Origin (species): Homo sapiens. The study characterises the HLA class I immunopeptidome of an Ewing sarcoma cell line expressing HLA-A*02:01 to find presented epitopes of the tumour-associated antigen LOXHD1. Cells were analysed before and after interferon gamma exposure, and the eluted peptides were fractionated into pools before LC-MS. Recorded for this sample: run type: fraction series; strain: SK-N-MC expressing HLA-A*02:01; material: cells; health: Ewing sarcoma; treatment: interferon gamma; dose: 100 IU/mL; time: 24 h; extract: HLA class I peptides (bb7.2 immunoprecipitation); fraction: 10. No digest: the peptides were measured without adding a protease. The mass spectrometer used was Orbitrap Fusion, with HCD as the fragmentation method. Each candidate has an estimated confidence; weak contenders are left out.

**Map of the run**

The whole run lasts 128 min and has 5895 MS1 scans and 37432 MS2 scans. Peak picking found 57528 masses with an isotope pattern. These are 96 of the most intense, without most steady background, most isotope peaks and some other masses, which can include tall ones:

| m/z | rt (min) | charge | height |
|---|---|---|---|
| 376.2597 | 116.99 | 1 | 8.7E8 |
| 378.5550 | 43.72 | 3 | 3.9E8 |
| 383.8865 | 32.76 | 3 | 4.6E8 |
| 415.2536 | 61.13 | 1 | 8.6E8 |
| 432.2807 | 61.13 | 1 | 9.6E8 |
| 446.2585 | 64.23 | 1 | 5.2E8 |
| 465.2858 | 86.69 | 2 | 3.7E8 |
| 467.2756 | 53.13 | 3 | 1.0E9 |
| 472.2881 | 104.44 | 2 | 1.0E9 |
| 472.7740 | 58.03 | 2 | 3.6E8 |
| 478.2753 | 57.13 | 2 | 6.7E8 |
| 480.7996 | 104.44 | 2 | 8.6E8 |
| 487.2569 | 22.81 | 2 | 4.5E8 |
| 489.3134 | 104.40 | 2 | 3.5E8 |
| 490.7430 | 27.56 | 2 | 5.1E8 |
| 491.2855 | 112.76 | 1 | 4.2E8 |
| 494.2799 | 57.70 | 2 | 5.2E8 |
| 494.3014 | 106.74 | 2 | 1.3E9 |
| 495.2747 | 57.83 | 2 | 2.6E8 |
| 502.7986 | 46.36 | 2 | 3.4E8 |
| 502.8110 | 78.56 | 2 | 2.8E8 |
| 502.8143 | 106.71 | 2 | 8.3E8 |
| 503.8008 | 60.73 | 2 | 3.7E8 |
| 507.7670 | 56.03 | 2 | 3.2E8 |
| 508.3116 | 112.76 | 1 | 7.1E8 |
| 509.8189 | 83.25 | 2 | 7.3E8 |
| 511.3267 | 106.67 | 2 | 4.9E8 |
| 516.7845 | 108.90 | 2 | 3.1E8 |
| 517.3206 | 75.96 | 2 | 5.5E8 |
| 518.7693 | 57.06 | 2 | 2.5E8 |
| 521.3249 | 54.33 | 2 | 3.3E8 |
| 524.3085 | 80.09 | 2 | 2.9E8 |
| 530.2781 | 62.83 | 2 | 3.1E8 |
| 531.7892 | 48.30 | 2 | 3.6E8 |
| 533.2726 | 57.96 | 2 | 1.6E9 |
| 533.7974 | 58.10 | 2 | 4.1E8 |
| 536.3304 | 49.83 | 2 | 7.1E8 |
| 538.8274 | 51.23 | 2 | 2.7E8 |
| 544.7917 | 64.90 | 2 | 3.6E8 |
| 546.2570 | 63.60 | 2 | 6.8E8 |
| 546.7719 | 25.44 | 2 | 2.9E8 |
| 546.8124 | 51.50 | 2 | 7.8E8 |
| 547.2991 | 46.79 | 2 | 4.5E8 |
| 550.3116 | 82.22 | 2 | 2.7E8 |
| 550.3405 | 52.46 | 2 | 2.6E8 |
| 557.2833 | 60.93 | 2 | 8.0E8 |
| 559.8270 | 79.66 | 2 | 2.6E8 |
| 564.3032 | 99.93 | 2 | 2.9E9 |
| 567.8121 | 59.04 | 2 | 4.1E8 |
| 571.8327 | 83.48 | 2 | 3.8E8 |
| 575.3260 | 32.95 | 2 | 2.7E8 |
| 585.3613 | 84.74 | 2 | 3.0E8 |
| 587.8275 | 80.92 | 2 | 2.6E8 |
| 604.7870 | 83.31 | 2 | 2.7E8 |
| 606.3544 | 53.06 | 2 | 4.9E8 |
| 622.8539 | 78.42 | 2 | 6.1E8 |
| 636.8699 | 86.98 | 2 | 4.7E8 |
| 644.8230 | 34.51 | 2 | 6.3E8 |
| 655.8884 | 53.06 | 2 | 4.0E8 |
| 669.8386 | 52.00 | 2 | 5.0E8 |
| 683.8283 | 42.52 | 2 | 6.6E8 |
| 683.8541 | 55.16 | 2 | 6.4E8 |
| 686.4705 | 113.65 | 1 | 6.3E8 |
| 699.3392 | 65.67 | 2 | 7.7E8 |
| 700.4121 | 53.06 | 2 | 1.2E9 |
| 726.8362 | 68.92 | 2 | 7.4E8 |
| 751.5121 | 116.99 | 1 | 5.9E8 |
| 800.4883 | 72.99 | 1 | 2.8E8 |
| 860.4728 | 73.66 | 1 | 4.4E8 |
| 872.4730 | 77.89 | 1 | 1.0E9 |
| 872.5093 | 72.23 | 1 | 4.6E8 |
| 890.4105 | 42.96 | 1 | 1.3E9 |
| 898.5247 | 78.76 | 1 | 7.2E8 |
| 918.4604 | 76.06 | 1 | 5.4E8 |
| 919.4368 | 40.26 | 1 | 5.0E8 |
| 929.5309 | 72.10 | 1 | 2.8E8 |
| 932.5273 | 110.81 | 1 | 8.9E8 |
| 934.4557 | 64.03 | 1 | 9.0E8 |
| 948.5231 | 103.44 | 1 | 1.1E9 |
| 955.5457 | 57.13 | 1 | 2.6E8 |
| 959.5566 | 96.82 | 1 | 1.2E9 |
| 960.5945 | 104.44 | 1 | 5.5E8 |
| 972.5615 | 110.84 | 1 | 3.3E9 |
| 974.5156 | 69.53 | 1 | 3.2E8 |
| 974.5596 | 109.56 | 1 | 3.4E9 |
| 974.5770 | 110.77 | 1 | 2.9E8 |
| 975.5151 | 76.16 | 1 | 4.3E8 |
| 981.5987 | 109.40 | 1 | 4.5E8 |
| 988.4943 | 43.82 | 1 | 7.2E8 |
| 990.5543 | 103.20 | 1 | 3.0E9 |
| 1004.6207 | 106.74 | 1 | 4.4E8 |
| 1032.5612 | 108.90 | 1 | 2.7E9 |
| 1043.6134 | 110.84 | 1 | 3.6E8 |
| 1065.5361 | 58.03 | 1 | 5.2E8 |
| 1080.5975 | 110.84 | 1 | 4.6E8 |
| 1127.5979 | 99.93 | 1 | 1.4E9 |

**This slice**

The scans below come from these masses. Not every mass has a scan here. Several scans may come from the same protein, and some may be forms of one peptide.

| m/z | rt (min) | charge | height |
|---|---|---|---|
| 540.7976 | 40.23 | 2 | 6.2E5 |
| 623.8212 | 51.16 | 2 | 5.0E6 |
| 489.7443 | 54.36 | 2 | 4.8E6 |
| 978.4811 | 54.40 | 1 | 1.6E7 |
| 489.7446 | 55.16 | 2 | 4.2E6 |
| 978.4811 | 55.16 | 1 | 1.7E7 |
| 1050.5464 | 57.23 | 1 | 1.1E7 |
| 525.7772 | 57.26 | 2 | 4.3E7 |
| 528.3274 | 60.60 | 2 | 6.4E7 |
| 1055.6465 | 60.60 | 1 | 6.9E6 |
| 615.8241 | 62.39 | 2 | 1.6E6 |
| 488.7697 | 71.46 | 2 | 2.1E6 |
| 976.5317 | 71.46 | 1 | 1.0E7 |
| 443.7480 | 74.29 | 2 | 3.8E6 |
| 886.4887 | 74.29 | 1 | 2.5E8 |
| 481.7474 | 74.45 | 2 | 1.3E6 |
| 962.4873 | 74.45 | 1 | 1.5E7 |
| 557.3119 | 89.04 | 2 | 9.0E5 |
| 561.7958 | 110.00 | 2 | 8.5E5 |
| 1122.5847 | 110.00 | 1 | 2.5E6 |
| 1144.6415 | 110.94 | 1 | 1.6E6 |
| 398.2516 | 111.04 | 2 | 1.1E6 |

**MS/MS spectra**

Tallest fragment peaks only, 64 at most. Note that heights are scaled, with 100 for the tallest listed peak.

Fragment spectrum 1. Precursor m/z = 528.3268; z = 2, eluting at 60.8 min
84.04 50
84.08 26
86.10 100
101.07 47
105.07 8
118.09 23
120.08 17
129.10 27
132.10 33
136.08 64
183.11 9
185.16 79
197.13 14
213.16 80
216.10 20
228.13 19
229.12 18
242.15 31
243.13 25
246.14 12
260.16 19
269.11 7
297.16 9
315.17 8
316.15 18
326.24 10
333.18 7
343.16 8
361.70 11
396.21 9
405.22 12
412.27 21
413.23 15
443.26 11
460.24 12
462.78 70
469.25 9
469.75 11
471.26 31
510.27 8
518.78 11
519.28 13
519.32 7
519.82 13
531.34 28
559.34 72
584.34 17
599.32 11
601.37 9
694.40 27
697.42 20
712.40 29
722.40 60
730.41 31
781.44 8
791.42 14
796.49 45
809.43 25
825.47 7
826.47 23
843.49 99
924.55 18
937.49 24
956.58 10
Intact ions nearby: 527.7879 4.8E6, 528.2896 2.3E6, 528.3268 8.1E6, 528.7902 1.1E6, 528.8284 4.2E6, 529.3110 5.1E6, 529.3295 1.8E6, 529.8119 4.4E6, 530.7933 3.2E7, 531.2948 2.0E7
Explained peaks:
y1: 132.10
y2: 260.16
y5: 601.37
y6: 730.41
y7: 843.49
b2: 213.16
b3: 326.24
b6: 697.42
b7: 796.49
b8: 924.55
b8^2: 462.78
y2-H2O: 242.15
y2-NH3: 243.13
y5-NH3: 584.34
y6-H2O: 712.40
y7-H2O: 825.47
y7-NH3: 826.47
a2: 185.16
p-H2O^2: 519.32
p-NH3^2: 519.82
int(VQ): 228.13
int(EKNV): 471.26
E-H2O immonium: 84.04
K-NH3 immonium: 84.08
L/I immonium: 86.10
Q immonium: 101.07
Ranking: {"LVLEKNVQL": "85%", "VLIKEGGVQL": "5%"}

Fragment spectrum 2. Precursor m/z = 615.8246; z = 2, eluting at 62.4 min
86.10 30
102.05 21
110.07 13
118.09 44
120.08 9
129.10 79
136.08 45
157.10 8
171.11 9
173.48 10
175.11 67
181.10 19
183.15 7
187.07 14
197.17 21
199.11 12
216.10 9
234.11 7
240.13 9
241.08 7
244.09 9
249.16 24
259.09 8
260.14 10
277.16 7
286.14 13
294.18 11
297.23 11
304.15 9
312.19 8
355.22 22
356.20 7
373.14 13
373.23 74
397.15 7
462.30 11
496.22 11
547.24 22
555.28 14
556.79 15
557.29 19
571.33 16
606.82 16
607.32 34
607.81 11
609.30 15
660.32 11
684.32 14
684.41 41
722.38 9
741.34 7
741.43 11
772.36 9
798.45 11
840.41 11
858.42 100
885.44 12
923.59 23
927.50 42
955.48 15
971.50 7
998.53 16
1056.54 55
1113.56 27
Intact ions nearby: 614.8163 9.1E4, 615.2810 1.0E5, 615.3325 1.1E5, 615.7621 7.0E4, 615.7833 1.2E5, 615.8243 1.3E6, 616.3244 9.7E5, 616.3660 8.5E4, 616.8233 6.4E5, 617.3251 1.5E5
Explained peaks:
y1: 118.09
y2: 175.11
y3: 304.15
y6: 547.24
y7: 660.32
y9: 858.42
y10: 971.50
b2: 260.14
b3: 373.23
b5: 571.33
b6: 684.41
b7: 741.43
b8: 798.45
b9: 927.50
b10: 1056.54
b11: 1113.56
b11^2: 557.29
y2-H2O: 157.10
y3-H2O: 286.14
y9-H2O: 840.41
b3-H2O: 355.22
b3-NH3: 356.20
p-H2O^2: 606.82
int(LG): 171.11
int(PT-H2O): 181.10
int(GE): 187.07
int(PT): 199.11
int(EE-H2O): 241.08
int(GGE): 244.09
int(EE): 259.09
int(LPT-H2O): 294.18
int(LPT): 312.19
int(GGEE): 373.14
int(PTLGGE): 555.28
L/I immonium: 86.10
E immonium: 102.05
Ranking: {"KMLPTLGGEEGV": "99%"}

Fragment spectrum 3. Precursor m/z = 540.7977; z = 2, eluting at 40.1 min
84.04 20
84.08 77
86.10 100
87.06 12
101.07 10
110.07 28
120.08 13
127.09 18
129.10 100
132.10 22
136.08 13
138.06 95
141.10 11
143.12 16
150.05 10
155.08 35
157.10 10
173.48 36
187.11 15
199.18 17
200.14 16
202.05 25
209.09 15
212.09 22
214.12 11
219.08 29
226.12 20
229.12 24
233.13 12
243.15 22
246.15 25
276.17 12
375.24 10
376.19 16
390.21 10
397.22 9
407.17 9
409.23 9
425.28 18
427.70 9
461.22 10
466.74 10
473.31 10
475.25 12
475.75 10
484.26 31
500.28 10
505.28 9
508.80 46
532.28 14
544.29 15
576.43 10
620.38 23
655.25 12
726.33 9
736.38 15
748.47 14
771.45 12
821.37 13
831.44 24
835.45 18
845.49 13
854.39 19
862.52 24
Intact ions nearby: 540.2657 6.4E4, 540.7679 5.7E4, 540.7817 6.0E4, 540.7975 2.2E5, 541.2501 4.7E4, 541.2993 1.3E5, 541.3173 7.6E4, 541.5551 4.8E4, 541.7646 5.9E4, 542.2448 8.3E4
Explained peaks:
y1: 132.10
y2: 246.15
y4: 473.31
y5: 620.38
y6: 748.47
y7: 862.52
y8^2: 505.28
b2: 219.08
b4: 461.22
b6: 736.38
b7: 835.45
b8^2: 475.25
y2-NH3: 229.12
y7-NH3: 845.49
b2-CH4SO: 155.08
b4-CH4SO: 397.22
b5-CH4SO: 544.29
b7-CH4SO: 771.45
b7-H2O^2: 409.23
b8-NH3^2: 466.74
p-CH4SO^2: 508.80
p-NH3^2: 532.28
int(FKV): 375.24
int(NKF): 390.21
K-NH3 immonium: 84.08
L/I immonium: 86.10
N immonium: 87.06
F immonium: 120.08
Ranking: {"AM[Oxidation]NKFKVNL": "99%"}

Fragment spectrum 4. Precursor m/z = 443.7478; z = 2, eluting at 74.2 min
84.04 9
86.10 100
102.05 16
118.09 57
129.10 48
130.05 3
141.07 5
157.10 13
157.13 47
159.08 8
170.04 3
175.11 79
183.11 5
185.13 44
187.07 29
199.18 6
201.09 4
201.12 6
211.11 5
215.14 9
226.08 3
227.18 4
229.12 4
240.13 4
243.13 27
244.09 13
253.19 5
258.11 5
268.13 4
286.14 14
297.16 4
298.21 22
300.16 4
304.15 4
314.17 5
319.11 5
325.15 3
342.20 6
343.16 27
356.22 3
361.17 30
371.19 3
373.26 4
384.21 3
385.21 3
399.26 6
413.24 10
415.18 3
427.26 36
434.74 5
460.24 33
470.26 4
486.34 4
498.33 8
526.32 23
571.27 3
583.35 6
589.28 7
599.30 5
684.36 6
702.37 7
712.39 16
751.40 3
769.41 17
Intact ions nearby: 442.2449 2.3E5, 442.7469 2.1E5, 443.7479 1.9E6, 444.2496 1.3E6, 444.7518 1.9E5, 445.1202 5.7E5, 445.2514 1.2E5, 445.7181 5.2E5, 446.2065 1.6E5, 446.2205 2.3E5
Explained peaks:
y1: 118.09
y2: 175.11
y3: 304.15
y4: 361.17
y5: 460.24
y6: 589.28
y7: 702.37
b2: 185.13
b3: 298.21
b4: 427.26
b5: 526.32
b6: 583.35
b7: 712.39
b8: 769.41
y2-H2O: 157.10
y3-H2O: 286.14
y4-H2O: 343.16
y6-H2O: 571.27
y7-H2O: 684.36
b8-H2O: 751.40
a2: 157.13
a4: 399.26
a5: 498.33
p-H2O^2: 434.74
int(GE-CO): 159.08
int(GE): 187.07
int(LI-CO): 199.18
int(EV-CO): 201.12
int(EV-H2O): 211.11
int(IE-CO): 215.14
int(GEG-H2O): 226.08
int(LI): 227.18
int(EV): 229.12
int(IE): 243.13
int(GEG): 244.09
int(IEV): 342.20
int(LIE): 356.22
int(EVGE): 415.18
E-H2O immonium: 84.04
L/I immonium: 86.10
E immonium: 102.05
Ranking: {"ALIEVGEGV": "99%"}

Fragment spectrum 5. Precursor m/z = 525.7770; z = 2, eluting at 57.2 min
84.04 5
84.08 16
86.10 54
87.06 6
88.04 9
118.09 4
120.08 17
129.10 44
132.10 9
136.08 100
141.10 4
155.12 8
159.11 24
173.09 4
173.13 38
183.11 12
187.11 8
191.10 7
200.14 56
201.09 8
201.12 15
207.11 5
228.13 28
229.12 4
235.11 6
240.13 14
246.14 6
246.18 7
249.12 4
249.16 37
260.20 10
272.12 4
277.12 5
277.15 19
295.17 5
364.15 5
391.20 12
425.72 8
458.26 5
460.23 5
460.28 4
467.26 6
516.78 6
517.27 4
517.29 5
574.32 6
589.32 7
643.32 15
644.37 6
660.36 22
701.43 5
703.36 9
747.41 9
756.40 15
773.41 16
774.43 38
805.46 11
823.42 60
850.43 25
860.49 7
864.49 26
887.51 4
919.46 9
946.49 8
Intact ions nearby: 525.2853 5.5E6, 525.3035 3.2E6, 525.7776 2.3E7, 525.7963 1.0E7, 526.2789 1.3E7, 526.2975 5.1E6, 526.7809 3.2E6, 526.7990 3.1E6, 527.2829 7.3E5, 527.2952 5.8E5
Explained peaks:
y1: 132.10
y2: 260.20
y4: 460.28
y5: 589.32
y5^2: 295.17
y6: 660.36
y7: 823.42
b2: 228.13
b3: 391.20
b8^2: 460.23
a1: 87.06
a2: 200.14
p-NH3^2: 517.27
int(AE-CO): 173.09
int(AE): 201.09
int(YA-CO): 207.11
int(YA): 235.11
int(LY-CO): 249.16
int(AEA): 272.12
int(LY): 277.15
int(YAE): 364.15
E-H2O immonium: 84.04
K-NH3 immonium: 84.08
L/I immonium: 86.10
Y immonium: 136.08
Ranking: {"NLYAEAEKL": "99%"}

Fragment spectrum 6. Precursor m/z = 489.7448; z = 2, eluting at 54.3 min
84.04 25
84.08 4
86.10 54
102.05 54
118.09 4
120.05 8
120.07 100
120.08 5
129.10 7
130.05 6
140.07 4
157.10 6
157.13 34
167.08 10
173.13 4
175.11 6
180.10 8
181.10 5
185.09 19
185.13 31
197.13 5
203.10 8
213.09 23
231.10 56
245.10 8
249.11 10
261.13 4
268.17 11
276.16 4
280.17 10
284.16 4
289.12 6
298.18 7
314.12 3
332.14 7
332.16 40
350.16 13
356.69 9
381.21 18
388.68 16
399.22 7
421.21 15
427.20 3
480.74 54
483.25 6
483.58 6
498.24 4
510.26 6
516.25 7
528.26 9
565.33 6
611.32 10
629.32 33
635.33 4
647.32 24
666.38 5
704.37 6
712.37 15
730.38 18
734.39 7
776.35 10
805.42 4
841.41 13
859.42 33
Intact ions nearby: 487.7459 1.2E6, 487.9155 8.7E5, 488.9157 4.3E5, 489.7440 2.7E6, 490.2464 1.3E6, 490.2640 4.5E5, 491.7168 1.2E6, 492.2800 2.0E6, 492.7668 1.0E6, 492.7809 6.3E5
Explained peaks:
y1: 120.07
y2: 249.11
y3: 350.16
y6: 647.32
b2: 185.13
b3: 332.16
b5: 516.25
b7: 730.38
b8: 859.42
y1-H2O: 102.05
y2-H2O: 231.10
y3-H2O: 332.14
y7-H2O: 776.35
b3-CH4SO: 268.17
b5-H2O: 498.24
b6-CH4SO: 565.33
b6-H2O: 611.32
b7-CH4SO: 666.38
b7-H2O: 712.37
b8-H2O: 841.41
a2: 157.13
p-H2O^2: 480.74
int(PS-CO): 157.10
int(PS-H2O): 167.08
int(PS): 185.09
int(M[Oxidation]P): 245.10
int(LM[Oxidation]): 261.13
int(PSL-H2O): 280.17
int(PSL): 298.18
int(PSLT): 399.22
int(PSLTE): 528.26
E-H2O immonium: 84.04
L/I immonium: 86.10
Ranking: {"ALM[Oxidation]PSLTET": "99%"}

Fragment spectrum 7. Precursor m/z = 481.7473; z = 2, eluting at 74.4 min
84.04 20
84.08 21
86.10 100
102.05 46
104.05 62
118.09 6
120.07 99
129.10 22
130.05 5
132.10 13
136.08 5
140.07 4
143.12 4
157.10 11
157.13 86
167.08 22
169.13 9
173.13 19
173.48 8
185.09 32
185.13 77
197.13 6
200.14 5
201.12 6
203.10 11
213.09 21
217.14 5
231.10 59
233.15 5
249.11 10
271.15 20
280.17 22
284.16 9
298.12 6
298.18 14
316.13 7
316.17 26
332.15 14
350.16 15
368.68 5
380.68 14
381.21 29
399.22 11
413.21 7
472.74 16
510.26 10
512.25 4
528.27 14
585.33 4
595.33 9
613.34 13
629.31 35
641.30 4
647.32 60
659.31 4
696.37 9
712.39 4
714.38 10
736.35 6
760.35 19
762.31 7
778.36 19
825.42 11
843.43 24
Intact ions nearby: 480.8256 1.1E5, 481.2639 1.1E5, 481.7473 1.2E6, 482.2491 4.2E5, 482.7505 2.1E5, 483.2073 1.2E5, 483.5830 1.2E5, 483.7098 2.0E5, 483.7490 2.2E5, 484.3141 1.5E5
Compared with scan 6, the neutral mass is about 16.00 Da lighter. Shared peaks include scan 6's b2, y1, y2, y3 and y6. Moved by the same mass: that scan's b3 to 316.17, b7 to 714.38, b8 to 843.43.
Explained peaks:
y1: 120.07
y2: 249.11
y3: 350.16
y6: 647.32
y7: 778.36
b2: 185.13
b3: 316.17
b6: 613.34
b7: 714.38
b8: 843.43
y1-H2O: 102.05
y2-H2O: 231.10
y3-H2O: 332.15
y6-H2O: 629.31
y7-H2O: 760.35
b6-H2O: 595.33
b7-H2O: 696.37
b8-H2O: 825.42
a2: 157.13
p-H2O^2: 472.74
int(PS-CO): 157.10
int(PS-H2O): 167.08
int(SL-CO): 173.13
int(PS): 185.09
int(SL): 201.12
int(PSL-H2O): 280.17
int(MPS-H2O): 298.12
int(PSL): 298.18
int(MPS): 316.13
int(PSLT): 399.22
int(PSLTE): 528.27
E-H2O immonium: 84.04
L/I immonium: 86.10
M immonium: 104.05
Ranking: {"ALMPSLTET": "99%"}

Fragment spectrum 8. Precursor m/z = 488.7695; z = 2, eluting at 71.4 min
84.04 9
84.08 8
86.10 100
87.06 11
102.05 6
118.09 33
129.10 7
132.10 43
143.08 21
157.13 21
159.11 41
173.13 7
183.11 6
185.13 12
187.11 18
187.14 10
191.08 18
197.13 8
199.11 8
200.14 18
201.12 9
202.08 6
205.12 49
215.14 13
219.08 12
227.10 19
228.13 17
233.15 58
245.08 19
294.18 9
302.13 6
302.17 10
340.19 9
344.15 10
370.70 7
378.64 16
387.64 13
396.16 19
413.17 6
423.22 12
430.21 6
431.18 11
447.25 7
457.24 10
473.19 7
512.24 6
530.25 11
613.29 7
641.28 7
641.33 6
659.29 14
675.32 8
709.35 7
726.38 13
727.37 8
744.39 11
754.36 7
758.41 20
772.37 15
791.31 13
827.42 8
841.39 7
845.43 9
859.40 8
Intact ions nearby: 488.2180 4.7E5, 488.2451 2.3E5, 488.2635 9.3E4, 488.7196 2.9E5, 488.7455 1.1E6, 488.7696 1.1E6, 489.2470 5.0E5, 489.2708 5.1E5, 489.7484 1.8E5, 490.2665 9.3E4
Explained peaks:
y1: 132.10
y2: 233.15
b2: 228.13
b7: 744.39
b8: 845.43
y2-H2O: 215.14
b5-H2O: 512.24
b6-H2O: 613.29
b7-H2O: 726.38
b7-NH3: 727.37
b8-H2O: 827.42
a1: 87.06
a2: 200.14
L/I immonium: 86.10
Ranking: {"NLNSTTITL": "98%"}
Probably mixed in: SMPPVYPSV, 2+, precursor 488.75. Ions: y1 118.09, y2 205.12, b2 219.08, y3 302.17, b6 675.32, y7 758.41, b7 772.37, b8 859.40

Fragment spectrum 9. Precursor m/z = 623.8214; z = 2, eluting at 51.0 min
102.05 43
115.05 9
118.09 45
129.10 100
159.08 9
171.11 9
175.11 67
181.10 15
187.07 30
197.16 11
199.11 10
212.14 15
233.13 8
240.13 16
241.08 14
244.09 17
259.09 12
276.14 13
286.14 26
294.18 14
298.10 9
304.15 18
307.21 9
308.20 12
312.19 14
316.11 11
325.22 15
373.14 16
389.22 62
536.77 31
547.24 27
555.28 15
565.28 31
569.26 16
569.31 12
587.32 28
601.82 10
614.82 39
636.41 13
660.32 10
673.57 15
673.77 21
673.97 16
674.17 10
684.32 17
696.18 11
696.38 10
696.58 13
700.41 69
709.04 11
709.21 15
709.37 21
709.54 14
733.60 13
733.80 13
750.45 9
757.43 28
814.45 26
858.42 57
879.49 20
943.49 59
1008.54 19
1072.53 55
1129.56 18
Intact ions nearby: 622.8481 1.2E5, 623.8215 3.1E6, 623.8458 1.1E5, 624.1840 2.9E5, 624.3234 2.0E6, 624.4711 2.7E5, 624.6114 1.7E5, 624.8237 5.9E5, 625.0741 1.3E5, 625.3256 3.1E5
Relative to scan 2, the neutral mass is about 15.99 Da heavier. The peaks in common include that scan's y1, y2, y3, y6, y7 and y9. Moved by the same mass: scan 2's b2 to 276.14, b3 to 389.22, b5 to 587.32, b6 to 700.41, b7 to 757.43.
Explained peaks:
y1: 118.09
y2: 175.11
y3: 304.15
y6: 547.24
y7: 660.32
y9: 858.42
b2: 276.14
b3: 389.22
b5: 587.32
b6: 700.41
b7: 757.43
b8: 814.45
b9: 943.49
b10: 1072.53
b10^2: 536.77
b11: 1129.56
b11^2: 565.28
y3-H2O: 286.14
b2-CH4SO: 212.14
b3-CH4SO: 325.22
b5-H2O: 569.31
b6-CH4SO: 636.41
b8-CH4SO: 750.45
b9-CH4SO: 879.49
b10-CH4SO: 1008.54
p-H2O^2: 614.82
int(GG): 115.05
int(GE-CO): 159.08
int(LG): 171.11
int(PT-H2O): 181.10
int(GE): 187.07
int(PT): 199.11
int(EE-H2O): 241.08
int(GGE): 244.09
int(EE): 259.09
int(LPT-H2O): 294.18
int(GEE-H2O): 298.10
int(LPT): 312.19
int(GEE): 316.11
int(GGEE): 373.14
int(PTLGGE): 555.28
E immonium: 102.05
Ranking: {"KM[Oxidation]LPTLGGEEGV": "99%"}

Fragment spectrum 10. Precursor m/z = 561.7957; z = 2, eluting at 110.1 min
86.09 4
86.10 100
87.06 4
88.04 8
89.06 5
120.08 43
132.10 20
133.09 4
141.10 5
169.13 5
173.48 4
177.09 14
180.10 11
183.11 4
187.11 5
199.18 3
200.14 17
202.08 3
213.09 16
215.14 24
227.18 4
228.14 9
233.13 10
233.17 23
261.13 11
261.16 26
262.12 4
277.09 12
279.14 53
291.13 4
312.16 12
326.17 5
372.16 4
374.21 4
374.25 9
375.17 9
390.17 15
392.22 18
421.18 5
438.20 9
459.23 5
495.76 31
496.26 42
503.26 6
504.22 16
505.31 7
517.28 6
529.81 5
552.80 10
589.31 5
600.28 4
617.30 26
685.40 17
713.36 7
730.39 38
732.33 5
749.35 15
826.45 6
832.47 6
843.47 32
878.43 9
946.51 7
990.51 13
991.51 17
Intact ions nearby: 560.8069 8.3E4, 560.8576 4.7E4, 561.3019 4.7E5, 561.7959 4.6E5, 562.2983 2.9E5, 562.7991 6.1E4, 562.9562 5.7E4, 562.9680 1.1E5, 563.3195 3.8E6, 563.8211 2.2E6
Explained peaks:
y2: 177.09
y3: 291.13
y4: 438.20
y7: 749.35
b2: 261.16
b3: 374.25
b6: 685.40
b7: 832.47
b8: 946.51
y4-NH3: 421.18
y7-NH3: 732.33
a2: 233.17
p-H2O^2: 552.80
int(PDV): 312.16
int(LPD): 326.17
int(PDVF): 459.23
L/I immonium: 86.10
N immonium: 87.06
D immonium: 88.04
F immonium: 120.08
Ranking: {"FLLPDVFNSA": "99%"}

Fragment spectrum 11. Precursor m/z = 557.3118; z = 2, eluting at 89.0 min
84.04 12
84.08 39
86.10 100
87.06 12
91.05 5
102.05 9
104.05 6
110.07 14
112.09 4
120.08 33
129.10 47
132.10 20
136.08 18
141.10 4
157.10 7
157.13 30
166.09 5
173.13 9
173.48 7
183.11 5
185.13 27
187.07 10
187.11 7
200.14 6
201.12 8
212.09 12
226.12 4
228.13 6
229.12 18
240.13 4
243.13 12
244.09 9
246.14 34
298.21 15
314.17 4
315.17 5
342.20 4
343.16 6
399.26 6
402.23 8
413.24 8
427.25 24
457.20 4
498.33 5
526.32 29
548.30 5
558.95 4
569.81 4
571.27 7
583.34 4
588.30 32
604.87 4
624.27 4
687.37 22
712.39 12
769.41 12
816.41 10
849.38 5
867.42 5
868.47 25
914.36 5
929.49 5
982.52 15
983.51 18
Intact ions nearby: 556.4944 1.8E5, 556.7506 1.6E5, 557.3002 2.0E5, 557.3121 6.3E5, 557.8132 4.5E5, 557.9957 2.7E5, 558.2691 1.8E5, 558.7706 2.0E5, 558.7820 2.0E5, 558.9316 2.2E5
Relative to scan 4, the neutral mass is about 227.13 Da heavier. Shared peaks include that scan's b2, b3, b4, b5, b6, b7 and b8. Moved by the same mass: that scan's y2 to 402.23 (y4 here), y4 to 588.30 (y6 here), y5 to 687.37 (y7 here), y6 to 816.41 (y8 here), y7 to 929.49 (y9 here).
Explained peaks:
y1: 132.10
y2: 246.14
y4: 402.23
y6: 588.30
y7: 687.37
y8: 816.41
y9: 929.49
b2: 185.13
b3: 298.21
b4: 427.25
b5: 526.32
b6: 583.34
b7: 712.39
b8: 769.41
b9: 868.47
b10: 982.52
y2-H2O: 228.13
y2-NH3: 229.12
y6-NH3: 571.27
a2: 157.13
a4: 399.26
a5: 498.33
p-H2O^2: 548.30
int(VG-CO): 129.10
int(VG): 157.10
int(GE): 187.07
int(IE): 243.13
int(GEG): 244.09
int(IEV): 342.20
int(VGEG): 343.16
E-H2O immonium: 84.04
L/I immonium: 86.10
N immonium: 87.06
E immonium: 102.05
Ranking: {"ALIEVGEGVNL": "99%"}

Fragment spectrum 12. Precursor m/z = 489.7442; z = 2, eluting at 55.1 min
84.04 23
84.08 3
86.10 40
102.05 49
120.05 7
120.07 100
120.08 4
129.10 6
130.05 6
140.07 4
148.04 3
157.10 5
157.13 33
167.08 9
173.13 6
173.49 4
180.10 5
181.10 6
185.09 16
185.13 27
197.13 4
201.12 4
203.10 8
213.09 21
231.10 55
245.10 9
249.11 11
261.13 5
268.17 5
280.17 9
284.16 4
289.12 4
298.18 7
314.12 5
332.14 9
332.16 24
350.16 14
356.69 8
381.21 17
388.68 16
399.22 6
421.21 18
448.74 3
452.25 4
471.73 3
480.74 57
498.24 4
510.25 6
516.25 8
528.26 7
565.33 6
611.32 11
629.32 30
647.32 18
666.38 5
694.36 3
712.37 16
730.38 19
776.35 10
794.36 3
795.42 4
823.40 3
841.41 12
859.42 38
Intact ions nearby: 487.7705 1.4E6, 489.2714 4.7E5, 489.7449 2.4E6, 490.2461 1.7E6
The same precursor as scan 6. The peaks in common include that scan's b3, b5, b7, b8, y1, y2, y3 and y6.
Explained peaks:
y1: 120.07
y2: 249.11
y3: 350.16
y6: 647.32
y7: 794.36
b2: 185.13
b3: 332.16
b5: 516.25
b7: 730.38
b8: 859.42
y1-H2O: 102.05
y2-H2O: 231.10
y3-H2O: 332.14
y7-H2O: 776.35
b3-CH4SO: 268.17
b5-CH4SO: 452.25
b5-H2O: 498.24
b6-CH4SO: 565.33
b6-H2O: 611.32
b7-CH4SO: 666.38
b7-H2O: 712.37
b8-CH4SO: 795.42
b8-H2O: 841.41
a2: 157.13
p-H2O^2: 480.74
int(PS-CO): 157.10
int(PS-H2O): 167.08
int(SL-CO): 173.13
int(PS): 185.09
int(SL): 201.12
int(M[Oxidation]P): 245.10
int(LM[Oxidation]): 261.13
int(PSL-H2O): 280.17
int(PSL): 298.18
int(PSLT): 399.22
int(PSLTE): 528.26
E-H2O immonium: 84.04
L/I immonium: 86.10
Ranking: {"ALM[Oxidation]PSLTET": "99%"}

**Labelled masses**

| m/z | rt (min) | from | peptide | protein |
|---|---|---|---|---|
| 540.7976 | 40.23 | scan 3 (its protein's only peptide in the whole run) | AM[Oxidation]NKFKVNL | POLD3 (rests on one peptide) |
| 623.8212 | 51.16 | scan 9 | KM[Oxidation]LPTLGGEEGV | GTF3C5 |
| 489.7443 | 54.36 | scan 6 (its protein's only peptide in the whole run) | ALM[Oxidation]PSLTET | APP (rests on one peptide) |
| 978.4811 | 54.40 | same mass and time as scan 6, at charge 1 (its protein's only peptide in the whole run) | ALM[Oxidation]PSLTET | APP (rests on one peptide) |
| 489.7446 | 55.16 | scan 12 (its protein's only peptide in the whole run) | ALM[Oxidation]PSLTET | APP (rests on one peptide) |
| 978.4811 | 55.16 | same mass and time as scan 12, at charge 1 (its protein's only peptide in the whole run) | ALM[Oxidation]PSLTET | APP (rests on one peptide) |
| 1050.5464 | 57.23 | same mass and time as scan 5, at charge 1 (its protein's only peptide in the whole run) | NLYAEAEKL | GOLGA7 (rests on one peptide) |
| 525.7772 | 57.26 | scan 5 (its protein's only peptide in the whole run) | NLYAEAEKL | GOLGA7 (rests on one peptide) |
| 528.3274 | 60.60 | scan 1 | LVLEKNVQL | - |
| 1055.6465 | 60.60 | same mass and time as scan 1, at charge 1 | LVLEKNVQL | - |
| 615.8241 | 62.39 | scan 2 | KMLPTLGGEEGV | GTF3C5 |
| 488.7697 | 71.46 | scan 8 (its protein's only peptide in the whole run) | NLNSTTITL | THAP5 (rests on one peptide) |
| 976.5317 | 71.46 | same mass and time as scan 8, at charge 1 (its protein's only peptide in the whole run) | NLNSTTITL | THAP5 (rests on one peptide) |
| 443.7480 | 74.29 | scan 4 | ALIEVGEGV | PNMA8A |
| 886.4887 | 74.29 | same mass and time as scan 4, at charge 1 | ALIEVGEGV | PNMA8A |
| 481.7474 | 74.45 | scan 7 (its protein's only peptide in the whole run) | ALMPSLTET | APP (rests on one peptide) |
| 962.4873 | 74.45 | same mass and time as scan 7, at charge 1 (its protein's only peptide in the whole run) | ALMPSLTET | APP (rests on one peptide) |
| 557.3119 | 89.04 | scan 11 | ALIEVGEGVNL | PNMA8A |
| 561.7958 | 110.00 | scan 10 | FLLPDVFNSA | SMARCA5 (or a close relative) |
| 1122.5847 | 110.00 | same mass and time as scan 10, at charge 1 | FLLPDVFNSA | SMARCA5 (or a close relative) |
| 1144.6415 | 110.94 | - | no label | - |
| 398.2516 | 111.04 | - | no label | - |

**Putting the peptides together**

- Scans 4 and 11: 2 peptides of Paraneoplastic antigen-like protein 8A (PNMA8A, Q86V59). These scans cover residues 69-79 of its 439 residues.